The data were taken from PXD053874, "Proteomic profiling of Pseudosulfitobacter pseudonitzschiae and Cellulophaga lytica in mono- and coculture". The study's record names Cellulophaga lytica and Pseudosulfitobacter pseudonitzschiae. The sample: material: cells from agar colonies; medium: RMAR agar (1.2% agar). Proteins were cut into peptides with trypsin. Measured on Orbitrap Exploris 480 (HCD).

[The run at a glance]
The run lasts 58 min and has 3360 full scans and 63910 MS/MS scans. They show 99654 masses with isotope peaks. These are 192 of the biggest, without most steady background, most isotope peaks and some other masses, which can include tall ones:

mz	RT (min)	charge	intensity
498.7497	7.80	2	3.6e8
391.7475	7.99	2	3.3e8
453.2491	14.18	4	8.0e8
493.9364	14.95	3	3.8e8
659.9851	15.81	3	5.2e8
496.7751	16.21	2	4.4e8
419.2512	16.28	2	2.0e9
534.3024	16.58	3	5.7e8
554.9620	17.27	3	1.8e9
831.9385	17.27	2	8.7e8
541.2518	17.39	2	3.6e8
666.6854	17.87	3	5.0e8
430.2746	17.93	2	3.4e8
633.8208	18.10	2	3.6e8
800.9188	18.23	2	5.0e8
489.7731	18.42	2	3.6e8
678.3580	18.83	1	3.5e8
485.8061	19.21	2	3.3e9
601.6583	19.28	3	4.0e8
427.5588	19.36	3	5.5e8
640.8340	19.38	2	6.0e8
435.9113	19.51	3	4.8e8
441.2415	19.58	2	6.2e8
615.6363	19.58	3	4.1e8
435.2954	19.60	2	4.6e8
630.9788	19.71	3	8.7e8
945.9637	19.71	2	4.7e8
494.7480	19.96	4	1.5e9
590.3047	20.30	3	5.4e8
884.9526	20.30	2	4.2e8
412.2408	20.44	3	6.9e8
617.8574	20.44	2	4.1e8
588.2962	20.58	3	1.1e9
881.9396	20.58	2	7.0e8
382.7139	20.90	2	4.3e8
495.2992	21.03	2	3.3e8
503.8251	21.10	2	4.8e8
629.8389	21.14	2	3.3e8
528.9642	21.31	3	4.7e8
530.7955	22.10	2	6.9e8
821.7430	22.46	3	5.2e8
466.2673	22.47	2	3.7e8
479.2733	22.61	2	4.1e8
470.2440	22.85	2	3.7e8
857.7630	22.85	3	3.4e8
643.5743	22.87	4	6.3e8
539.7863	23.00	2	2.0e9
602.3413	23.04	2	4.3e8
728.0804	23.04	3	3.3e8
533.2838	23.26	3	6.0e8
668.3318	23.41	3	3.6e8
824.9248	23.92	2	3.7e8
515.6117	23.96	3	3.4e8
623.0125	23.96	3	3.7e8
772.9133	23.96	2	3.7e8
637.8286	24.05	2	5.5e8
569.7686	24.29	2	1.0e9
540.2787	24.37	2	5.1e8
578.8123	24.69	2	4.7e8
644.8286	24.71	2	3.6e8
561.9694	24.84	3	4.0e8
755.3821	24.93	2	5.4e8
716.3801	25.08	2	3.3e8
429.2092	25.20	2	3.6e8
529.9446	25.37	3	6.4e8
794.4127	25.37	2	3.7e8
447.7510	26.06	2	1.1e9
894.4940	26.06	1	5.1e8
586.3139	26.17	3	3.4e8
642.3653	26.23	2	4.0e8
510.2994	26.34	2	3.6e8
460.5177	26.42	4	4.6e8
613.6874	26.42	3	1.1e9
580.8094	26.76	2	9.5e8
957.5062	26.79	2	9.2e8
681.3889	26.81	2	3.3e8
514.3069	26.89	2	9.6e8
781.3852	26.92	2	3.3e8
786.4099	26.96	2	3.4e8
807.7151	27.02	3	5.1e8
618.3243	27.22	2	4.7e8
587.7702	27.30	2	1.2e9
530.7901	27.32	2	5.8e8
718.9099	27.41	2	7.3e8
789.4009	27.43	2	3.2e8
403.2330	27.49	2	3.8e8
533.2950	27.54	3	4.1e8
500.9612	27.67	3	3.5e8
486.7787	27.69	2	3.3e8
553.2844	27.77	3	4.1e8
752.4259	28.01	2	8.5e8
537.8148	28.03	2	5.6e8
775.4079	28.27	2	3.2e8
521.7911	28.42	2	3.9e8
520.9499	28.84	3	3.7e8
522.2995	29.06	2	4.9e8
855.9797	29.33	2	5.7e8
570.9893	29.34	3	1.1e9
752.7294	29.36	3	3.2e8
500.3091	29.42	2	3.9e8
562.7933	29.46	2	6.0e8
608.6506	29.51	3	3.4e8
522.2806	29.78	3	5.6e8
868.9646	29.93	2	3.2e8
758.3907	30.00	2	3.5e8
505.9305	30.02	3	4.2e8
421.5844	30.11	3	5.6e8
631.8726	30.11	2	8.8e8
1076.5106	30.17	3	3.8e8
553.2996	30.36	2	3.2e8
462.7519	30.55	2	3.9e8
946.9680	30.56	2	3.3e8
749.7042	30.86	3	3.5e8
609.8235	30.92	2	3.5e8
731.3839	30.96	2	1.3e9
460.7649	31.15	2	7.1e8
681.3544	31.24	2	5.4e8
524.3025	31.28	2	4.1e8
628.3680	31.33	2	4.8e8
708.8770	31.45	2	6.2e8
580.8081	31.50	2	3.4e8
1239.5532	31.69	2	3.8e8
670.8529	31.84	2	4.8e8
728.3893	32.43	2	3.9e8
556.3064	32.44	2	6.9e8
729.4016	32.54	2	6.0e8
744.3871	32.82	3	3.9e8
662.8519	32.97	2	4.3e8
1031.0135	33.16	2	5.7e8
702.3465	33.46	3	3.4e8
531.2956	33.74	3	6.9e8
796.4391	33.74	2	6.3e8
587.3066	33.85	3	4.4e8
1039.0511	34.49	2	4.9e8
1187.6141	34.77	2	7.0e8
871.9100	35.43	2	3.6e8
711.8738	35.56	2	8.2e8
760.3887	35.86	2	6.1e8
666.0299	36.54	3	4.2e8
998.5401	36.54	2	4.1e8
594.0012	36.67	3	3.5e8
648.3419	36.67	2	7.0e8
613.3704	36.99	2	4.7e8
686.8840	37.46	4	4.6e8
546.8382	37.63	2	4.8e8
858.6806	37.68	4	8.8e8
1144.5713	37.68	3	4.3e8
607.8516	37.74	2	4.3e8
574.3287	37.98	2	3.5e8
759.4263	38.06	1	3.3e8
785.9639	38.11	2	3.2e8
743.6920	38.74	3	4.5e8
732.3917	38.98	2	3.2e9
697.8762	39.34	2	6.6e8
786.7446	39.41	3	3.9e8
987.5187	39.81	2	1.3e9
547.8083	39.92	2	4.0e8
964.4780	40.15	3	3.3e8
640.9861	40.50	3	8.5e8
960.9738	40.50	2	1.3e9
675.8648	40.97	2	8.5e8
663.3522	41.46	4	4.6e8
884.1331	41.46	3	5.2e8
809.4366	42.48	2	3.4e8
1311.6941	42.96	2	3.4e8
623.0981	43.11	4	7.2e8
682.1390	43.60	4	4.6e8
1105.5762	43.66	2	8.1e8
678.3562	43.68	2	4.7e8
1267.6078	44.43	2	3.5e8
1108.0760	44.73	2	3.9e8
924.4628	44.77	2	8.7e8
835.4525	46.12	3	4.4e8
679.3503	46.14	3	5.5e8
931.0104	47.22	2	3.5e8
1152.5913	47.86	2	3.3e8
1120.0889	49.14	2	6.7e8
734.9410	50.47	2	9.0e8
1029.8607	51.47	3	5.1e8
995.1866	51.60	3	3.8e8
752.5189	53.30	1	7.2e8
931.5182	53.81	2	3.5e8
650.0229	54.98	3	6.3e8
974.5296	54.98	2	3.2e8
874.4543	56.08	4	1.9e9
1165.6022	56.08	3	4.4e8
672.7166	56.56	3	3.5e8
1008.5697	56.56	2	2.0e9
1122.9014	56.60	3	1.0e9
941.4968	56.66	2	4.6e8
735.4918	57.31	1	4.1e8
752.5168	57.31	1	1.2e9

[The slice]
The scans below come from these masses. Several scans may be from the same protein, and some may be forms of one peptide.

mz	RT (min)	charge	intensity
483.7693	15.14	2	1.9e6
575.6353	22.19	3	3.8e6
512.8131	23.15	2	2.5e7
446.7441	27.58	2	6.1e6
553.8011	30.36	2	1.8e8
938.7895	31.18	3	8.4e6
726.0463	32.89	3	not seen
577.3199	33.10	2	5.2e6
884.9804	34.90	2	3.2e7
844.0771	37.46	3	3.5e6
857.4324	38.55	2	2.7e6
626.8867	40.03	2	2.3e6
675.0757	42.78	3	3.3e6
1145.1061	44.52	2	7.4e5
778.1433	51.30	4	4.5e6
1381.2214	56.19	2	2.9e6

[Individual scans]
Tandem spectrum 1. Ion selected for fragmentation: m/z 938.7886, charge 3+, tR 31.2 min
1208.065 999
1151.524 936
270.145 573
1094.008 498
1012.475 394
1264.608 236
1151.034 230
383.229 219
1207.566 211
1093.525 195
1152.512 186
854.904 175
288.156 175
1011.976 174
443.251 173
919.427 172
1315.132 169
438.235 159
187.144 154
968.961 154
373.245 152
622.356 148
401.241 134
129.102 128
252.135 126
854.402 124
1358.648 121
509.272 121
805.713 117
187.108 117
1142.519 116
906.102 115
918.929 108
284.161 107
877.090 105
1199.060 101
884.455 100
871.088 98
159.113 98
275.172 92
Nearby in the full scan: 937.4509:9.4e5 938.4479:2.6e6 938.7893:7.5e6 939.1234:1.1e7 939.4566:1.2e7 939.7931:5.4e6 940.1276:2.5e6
Marked peaks: 270.15 b_3-H2O, 1012.48 y_17 2+ iso1, 1264.61 y_10, 1151.03 y_19 2+, 383.23 b_4-H2O, 1207.57 y_20 2+, 1093.53 y_18 2+, 854.90 y_14 2+ iso1, 288.16 b_3, 1011.98 y_17 2+, 443.25 internal-TILD, 919.43 y_15 2+ iso1, 438.24 y_3, 373.25 a_4, 622.36 y_5, 401.24 b_4, 129.10 y_1-H2O, 854.40 y_14 2+, 509.27 y_4, 187.11 b_2, 1142.52 y_19-NH3 2+, 918.93 y_15 2+, 1199.06 y_20-NH3 2+, 884.46 y_7, 159.11 a_2, 275.17 y_2
Candidate: VSTILDYSVEGKEEENHFDLAYQK [0.99]
From: Proline dehydrogenase (Celly_2975, F0RCR0)

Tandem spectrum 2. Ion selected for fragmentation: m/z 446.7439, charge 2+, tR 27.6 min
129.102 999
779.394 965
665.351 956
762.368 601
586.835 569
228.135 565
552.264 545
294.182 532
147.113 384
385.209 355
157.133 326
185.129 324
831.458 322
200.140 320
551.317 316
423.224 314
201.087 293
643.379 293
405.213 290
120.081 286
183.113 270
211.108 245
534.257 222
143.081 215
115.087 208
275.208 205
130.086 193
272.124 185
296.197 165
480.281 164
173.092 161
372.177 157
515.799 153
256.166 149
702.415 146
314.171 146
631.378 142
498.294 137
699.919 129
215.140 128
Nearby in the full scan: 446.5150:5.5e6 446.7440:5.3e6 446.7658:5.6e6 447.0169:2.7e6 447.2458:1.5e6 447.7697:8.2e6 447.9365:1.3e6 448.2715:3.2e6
Marked peaks: 129.10 y_1-H2O, 779.39 y_6, 665.35 y_5, 762.37 y_6-NH3, 228.14 b_2, 552.26 y_4, 294.18 y_2, 147.11 y_1, 200.14 a_2, 423.22 y_3, 405.21 y_3-H2O, 120.08 Imm-F, 211.11 b_2-NH3, 534.26 y_4-H2O, 130.09 y_1-NH3, 372.18 internal-IEE
Candidate: LNIEEFK [0.99]
From: tRNA/rRNA methyltransferase (SpoU) (Celly_1929, F0RD51)

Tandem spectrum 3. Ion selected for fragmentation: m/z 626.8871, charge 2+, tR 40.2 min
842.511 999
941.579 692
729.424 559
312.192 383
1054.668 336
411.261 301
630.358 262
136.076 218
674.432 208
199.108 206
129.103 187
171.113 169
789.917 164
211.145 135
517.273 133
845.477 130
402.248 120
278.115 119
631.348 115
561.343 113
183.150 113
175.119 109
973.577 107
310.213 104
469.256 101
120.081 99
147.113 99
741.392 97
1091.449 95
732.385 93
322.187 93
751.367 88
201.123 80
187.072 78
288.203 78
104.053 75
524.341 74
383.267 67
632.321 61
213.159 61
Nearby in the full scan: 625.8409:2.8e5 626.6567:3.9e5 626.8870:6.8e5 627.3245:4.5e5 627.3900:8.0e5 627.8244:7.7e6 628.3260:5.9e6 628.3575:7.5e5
Marked peaks: 842.51 y_7, 941.58 y_8, 729.42 y_6, 312.19 b_3, 1054.67 y_9, 411.26 b_4, 630.36 y_5, 199.11 b_2, 171.11 a_2, 211.15 internal-PI, 517.27 y_4, 402.25 y_3, 183.15 internal-PI-CO, 175.12 y_1, 310.21 internal-PIV, 288.20 y_2, 524.34 b_5, 383.27 a_4, 213.16 internal-IV
Candidate: TPIVIVLDNIR [0.99]
From: tRNA/rRNA methyltransferase (SpoU) (Celly_1929, F0RD51)

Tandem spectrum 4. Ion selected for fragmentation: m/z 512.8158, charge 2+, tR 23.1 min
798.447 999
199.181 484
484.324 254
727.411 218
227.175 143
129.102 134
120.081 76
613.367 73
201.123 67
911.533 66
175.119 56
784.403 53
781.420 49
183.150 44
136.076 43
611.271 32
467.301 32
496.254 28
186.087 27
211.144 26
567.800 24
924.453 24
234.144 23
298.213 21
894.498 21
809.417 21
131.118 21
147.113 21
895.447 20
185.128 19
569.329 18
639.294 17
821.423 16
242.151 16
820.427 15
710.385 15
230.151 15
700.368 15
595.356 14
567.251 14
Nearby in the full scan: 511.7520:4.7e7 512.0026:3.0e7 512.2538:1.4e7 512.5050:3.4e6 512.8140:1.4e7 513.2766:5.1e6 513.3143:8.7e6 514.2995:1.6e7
Marked peaks: 798.45 y_7, 199.18 a_2, 484.32 y_4, 727.41 y_6, 227.18 b_2, 613.37 y_5, 911.53 y_8, 175.12 y_1, 781.42 y_7-NH3, 183.15 internal-PL-CO, 467.30 y_4-NH3, 186.09 internal-AN, 211.14 internal-PL, 298.21 b_3, 894.50 y_8-NH3, 185.13 internal-IA, 710.39 y_6-NH3, 595.36 y_5-H2O
Candidate: LIANEPLVR [0.90]
From: Proline dehydrogenase (Celly_2975, F0RCR0)

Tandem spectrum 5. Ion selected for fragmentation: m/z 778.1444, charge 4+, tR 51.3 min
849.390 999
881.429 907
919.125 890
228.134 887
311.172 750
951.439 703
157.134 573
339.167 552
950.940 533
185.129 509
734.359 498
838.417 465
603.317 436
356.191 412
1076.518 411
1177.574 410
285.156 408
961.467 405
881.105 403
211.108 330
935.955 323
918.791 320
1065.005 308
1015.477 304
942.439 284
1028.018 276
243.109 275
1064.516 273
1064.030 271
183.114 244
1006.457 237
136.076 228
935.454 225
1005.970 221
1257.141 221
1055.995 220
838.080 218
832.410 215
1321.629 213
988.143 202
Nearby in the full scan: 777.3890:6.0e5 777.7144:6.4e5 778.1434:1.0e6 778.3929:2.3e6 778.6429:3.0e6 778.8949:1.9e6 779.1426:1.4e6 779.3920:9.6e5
Marked peaks: -
Candidate: no confident match

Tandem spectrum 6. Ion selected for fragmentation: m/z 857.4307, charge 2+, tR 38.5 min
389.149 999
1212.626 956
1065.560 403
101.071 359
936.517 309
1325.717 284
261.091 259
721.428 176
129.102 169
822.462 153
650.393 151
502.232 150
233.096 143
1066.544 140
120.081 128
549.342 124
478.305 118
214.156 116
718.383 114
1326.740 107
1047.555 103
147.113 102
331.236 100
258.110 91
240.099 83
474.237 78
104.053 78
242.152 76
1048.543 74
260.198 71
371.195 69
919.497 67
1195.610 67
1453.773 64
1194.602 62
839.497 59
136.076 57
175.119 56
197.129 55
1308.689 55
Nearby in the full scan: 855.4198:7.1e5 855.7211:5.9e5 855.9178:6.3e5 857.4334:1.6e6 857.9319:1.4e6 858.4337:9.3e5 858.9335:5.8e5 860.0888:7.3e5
Marked peaks: 389.15 b_3, 1212.63 y_11, 1065.56 y_10, 101.07 Imm-Q, 936.52 y_9, 1325.72 y_12, 261.09 b_2, 721.43 y_7, 129.10 y_1-H2O, 650.39 y_6, 502.23 b_4, 233.10 a_2, 120.08 Imm-F, 549.34 y_5, 478.31 y_4, 214.16 internal-QI-CO, 718.38 y_13-H2O 2+, 1047.56 y_10-H2O, 147.11 y_1, 331.24 y_3, 258.11 internal-EQ, 240.10 internal-EQ-H2O, 474.24 a_4, 104.05 Imm-M, 242.15 internal-QI, 1048.54 y_10-NH3, 260.20 y_2, 371.20 internal-EQI, 919.50 y_9-NH3, 1195.61 y_11-NH3, 1453.77 y_13, 1194.60 y_11-H2O, 1308.69 y_12-NH3
Candidate: MEQIFENTATAFALK [0.99]
From: Proline dehydrogenase (Celly_2975, F0RCR0)

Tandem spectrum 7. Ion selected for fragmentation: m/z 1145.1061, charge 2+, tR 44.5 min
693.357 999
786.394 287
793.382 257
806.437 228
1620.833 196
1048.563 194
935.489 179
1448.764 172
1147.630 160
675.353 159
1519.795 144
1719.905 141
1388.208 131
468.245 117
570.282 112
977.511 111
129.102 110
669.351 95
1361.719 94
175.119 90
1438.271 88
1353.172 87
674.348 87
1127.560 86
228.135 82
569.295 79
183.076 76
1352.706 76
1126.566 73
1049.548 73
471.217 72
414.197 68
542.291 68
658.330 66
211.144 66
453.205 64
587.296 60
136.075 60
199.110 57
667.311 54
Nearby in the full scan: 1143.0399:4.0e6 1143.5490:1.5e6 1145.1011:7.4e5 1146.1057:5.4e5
Marked peaks: 693.36 y_6, 806.44 y_7, 1620.83 y_15, 1048.56 y_9, 935.49 y_8, 1448.76 y_13, 1147.63 y_10, 675.35 y_6-H2O, 1519.80 y_14, 1719.91 y_16, 468.25 y_4, 570.28 b_6, 129.10 a_2, 669.35 b_7, 1361.72 y_12, 228.14 b_3, 471.22 b_5, 414.20 internal-VAQD, 542.29 a_6, 211.14 internal-IP, 453.21 b_5-H2O, 136.08 Imm-Y
Candidate: GVAQDVVTASDVVLEIPQYGTK [0.99]
From: tRNA/rRNA methyltransferase (SpoU) (Celly_1929, F0RD51)

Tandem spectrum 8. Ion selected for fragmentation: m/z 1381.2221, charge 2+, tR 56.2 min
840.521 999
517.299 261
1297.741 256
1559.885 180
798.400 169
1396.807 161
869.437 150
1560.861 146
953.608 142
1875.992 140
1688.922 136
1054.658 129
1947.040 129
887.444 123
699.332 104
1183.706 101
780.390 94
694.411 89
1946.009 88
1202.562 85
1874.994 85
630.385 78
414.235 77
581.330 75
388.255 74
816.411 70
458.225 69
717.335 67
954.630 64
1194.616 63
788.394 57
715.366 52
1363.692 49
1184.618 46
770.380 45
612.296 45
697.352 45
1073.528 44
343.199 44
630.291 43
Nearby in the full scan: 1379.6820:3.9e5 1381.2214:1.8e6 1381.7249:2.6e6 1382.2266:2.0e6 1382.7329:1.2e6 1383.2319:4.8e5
Marked peaks: 840.52 y_7, 517.30 y_4, 1297.74 y_11, 1559.89 y_13, 798.40 b_9-H2O, 1396.81 y_12, 869.44 b_10-H2O, 953.61 y_8, 1875.99 y_15 iso1, 1688.92 y_14, 1054.66 y_9, 887.44 b_10, 699.33 b_8-H2O, 1183.71 y_10, 694.41 internal-PLIEQL, 1946.01 y_16, 1202.56 b_12, 1874.99 y_15, 630.39 y_5, 414.24 b_5, 581.33 internal-PLIEQ, 388.26 y_3, 816.41 b_9, 458.23 internal-NETL, 717.34 b_8, 612.30 b_7-H2O, 1073.53 b_11, 343.20 b_4
Candidate: TALGATDSVAWEYVNETLPLIEQLK [0.99]
From: tRNA/rRNA methyltransferase (SpoU) (Celly_1929, F0RD51)

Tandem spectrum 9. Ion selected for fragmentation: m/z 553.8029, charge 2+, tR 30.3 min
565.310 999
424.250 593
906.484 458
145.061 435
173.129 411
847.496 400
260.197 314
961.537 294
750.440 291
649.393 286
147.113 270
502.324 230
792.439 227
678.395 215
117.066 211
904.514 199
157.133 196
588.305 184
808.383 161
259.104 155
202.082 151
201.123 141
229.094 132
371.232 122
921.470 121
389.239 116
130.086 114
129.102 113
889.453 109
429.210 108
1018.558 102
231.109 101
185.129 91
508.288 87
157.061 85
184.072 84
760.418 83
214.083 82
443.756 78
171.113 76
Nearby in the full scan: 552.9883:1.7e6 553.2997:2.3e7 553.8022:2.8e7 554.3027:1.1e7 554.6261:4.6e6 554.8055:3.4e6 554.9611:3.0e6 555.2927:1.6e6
Marked peaks: 565.31 y_5, 906.48 y_8, 173.13 a_2, 792.44 y_7, 678.40 y_6, 201.12 b_2, 889.45 y_8-NH3, 429.21 b_4, 508.29 y_4
Candidate: SLNNIGSVFR [0.98]
From: tRNA/rRNA methyltransferase (SpoU) (Celly_1929, F0RD51)
Likely also present: SGGGPTFLEIK (2+), giving 145.06 b_2, 147.11 y_1, 202.08 b_3, 259.10 b_4, 260.20 y_2, 389.24 y_3, 502.32 y_4, 649.39 y_5, 750.44 y_6, 847.50 y_7, 904.51 y_8, 961.54 y_9, 1018.56 y_10

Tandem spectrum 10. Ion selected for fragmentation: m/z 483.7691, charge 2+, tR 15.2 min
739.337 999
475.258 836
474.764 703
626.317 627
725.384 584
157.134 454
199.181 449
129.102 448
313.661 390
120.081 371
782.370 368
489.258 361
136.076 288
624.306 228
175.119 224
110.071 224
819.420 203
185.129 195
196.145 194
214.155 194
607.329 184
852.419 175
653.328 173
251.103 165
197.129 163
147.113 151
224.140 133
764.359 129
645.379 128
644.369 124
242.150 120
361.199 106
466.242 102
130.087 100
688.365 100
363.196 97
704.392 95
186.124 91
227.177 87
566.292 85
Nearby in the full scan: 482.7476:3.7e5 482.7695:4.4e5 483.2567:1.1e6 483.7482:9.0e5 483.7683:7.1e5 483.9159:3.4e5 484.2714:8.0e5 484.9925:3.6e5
Marked peaks: 475.26 prec-NH3 2+, 474.76 prec-H2O 2+, 626.32 y_4, 725.38 y_5, 313.66 y_4 2+, 489.26 y_3, 175.12 y_1, 110.07 Imm-H, 214.16 a_2, 224.14 b_2-H2O, 242.15 b_2, 361.20 y_2, 363.20 y_5 2+
Candidate: QLVHQWR [0.99]
From: Riboflavin biosynthesis protein RibD (Celly_3299, F0RF99)

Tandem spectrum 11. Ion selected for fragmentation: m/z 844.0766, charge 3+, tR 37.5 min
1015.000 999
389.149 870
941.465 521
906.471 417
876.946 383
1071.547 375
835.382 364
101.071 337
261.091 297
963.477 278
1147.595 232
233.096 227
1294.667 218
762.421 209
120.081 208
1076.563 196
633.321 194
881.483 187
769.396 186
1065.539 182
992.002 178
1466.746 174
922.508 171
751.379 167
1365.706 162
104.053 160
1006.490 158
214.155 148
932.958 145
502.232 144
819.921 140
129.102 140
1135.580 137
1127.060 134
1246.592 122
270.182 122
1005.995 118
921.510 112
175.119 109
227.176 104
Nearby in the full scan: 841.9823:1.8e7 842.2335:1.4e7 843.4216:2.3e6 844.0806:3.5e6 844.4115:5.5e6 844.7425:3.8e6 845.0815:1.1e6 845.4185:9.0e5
Against scan 6, the neutral mass is about 816.36 Da heavier. Shared peaks include scan 6's b_2, b_3 and b_4. Shifted by that mass: that scan's y_1 to 963.48 (y_8 here), y_2 to 1076.56 (y_9 here), y_3 to 1147.60 (y_10 here), y_4 to 1294.67 (y_11 here), y_5 to 1365.71 (y_12 here).
Marked peaks: 1015.00 y_18 2+, 389.15 b_3, 941.47 y_17 2+, 876.95 y_16 2+, 1071.55 y_19 2+, 835.38 y_7, 101.07 Imm-Q, 261.09 b_2, 963.48 y_8, 1147.60 y_10, 233.10 a_2, 1294.67 y_11, 120.08 Imm-F, 1076.56 y_9, 633.32 y_5, 769.40 y_14 2+, 1466.75 y_13, 1365.71 y_12, 104.05 Imm-M, 1006.49 y_18-NH3 2+, 932.96 y_17-NH3 2+, 502.23 b_4, 819.92 y_15 2+, 1135.58 y_20 2+, 1127.06 y_20-NH3 2+, 1006.00 y_18-H2O 2+, 175.12 y_1
Candidate: MEQIFENTATAFALKSDSELER [0.99]
From: Proline dehydrogenase (Celly_2975, F0RCR0)

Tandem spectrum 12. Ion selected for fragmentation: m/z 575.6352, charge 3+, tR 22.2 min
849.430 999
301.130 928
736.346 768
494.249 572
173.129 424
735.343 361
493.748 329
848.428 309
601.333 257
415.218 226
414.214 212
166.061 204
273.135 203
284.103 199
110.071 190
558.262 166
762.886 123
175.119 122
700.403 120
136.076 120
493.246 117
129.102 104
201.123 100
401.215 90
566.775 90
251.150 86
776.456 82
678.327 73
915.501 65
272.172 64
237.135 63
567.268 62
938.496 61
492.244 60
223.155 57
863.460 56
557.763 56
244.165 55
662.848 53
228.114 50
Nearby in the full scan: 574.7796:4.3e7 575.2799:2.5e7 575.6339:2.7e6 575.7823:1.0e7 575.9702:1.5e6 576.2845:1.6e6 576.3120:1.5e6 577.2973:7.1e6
Marked peaks: -
Candidate: not identified

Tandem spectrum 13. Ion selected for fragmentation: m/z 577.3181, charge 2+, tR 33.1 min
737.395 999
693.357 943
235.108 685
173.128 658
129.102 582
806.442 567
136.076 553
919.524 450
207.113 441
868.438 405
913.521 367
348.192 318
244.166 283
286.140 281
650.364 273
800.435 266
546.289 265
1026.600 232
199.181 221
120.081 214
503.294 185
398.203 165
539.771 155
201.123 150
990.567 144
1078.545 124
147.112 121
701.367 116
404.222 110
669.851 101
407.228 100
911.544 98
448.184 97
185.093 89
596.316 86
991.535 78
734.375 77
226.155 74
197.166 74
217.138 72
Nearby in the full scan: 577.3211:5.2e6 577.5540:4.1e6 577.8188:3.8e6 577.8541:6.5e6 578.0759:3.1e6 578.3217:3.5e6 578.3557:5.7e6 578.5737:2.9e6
Marked peaks: 693.36 y_6, 235.11 b_2, 129.10 y_1-H2O, 806.44 y_7, 136.08 Imm-Y, 919.52 y_8, 207.11 a_2, 348.19 b_3, 546.29 y_5, 120.08 Imm-F, 990.57 y_9, 147.11 y_1, 448.18 internal-FGNE
Candidate: YALIFGNEVK [0.99]
From: tRNA/rRNA methyltransferase (SpoU) (Celly_1929, F0RD51)
Likely also present: KLIVFFYPK (2+), giving 244.17 y_2, 407.23 y_3, 701.37 y_5, 800.44 y_6, 911.54 b_7, 913.52 y_7, 1026.60 y_8

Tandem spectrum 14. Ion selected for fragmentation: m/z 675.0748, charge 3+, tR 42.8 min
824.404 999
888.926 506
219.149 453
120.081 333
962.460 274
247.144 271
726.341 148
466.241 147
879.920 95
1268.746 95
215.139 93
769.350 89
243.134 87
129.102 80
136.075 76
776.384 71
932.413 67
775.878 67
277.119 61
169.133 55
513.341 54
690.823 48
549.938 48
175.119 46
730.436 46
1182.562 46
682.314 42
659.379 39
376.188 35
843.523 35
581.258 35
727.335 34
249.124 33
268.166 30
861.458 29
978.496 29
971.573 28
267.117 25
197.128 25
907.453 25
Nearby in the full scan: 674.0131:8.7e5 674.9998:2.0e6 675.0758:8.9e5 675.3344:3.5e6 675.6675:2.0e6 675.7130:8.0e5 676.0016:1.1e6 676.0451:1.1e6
Marked peaks: 1268.75 y_11, 215.14 a_2, 243.13 b_2, 129.10 y_1-H2O, 730.44 y_6, 843.52 y_7, 971.57 y_8
Candidate: IESAIKIPTVQIEELIVK [0.90]
From: Uncharacterized protein (Celly_2221, F0RFR6)

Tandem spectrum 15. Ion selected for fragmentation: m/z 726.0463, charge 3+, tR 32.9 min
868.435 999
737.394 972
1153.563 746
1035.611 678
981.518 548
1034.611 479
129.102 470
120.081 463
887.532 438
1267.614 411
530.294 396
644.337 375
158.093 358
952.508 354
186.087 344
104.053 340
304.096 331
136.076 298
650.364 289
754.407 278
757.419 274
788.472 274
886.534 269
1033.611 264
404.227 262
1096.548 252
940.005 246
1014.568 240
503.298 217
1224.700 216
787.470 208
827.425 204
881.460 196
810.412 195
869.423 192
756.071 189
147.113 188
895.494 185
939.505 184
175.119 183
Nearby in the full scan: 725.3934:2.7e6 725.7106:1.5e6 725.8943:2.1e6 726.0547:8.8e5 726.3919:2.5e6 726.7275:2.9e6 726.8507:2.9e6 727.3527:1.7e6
Marked peaks: -
Candidate: no reliable match

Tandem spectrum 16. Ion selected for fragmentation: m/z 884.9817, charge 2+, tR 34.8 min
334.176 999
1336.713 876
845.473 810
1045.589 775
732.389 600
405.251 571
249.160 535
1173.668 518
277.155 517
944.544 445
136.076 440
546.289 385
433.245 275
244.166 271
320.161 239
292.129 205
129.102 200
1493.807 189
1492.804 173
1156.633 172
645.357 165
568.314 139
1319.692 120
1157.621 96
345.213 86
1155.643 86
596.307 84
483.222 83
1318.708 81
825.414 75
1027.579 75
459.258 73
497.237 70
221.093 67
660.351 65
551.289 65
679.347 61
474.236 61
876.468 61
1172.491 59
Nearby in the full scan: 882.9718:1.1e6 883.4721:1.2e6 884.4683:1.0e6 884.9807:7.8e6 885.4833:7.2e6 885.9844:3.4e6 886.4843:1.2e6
Marked peaks: -
Candidate: unknown

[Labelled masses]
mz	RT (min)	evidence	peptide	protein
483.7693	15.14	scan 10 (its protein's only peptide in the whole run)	QLVHQWR	Riboflavin biosynthesis protein RibD (F0RF99) (rests on one peptide)
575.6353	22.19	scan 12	unknown	-
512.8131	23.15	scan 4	LIANEPLVR	Proline dehydrogenase (F0RCR0)
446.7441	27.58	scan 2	LNIEEFK	tRNA/rRNA methyltransferase (SpoU) (F0RD51)
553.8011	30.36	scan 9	SLNNIGSVFR	tRNA/rRNA methyltransferase (SpoU) (F0RD51)
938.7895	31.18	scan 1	VSTILDYSVEGKEEENHFDLAYQK	Proline dehydrogenase (F0RCR0)
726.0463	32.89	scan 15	unknown	-
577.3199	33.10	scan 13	YALIFGNEVK	tRNA/rRNA methyltransferase (SpoU) (F0RD51)
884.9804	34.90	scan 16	unknown	-
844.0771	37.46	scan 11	MEQIFENTATAFALKSDSELER	Proline dehydrogenase (F0RCR0)
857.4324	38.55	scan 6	MEQIFENTATAFALK	Proline dehydrogenase (F0RCR0)
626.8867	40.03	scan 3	TPIVIVLDNIR	tRNA/rRNA methyltransferase (SpoU) (F0RD51)
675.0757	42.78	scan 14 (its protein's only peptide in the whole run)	IESAIKIPTVQIEELIVK	Uncharacterized protein (F0RFR6) (rests on one peptide)
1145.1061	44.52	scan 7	GVAQDVVTASDVVLEIPQYGTK	tRNA/rRNA methyltransferase (SpoU) (F0RD51)
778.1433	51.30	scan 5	unknown	-
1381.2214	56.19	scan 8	TALGATDSVAWEYVNETLPLIEQLK	tRNA/rRNA methyltransferase (SpoU) (F0RD51)

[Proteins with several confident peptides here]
- Scans 1, 4, 6 and 11: 4 peptides of Proline dehydrogenase (Celly_2975, F0RCR0). These scans cover residues 1-22, 29-37 and 86-109 of its 388 residues.
- Scans 2, 3, 7, 8, 9 and 13: 6 peptides of tRNA/rRNA methyltransferase (SpoU) (Celly_1929, F0RD51). These scans cover residues 12-18, 23-43, 70-94 and 123-154 of its 177 residues.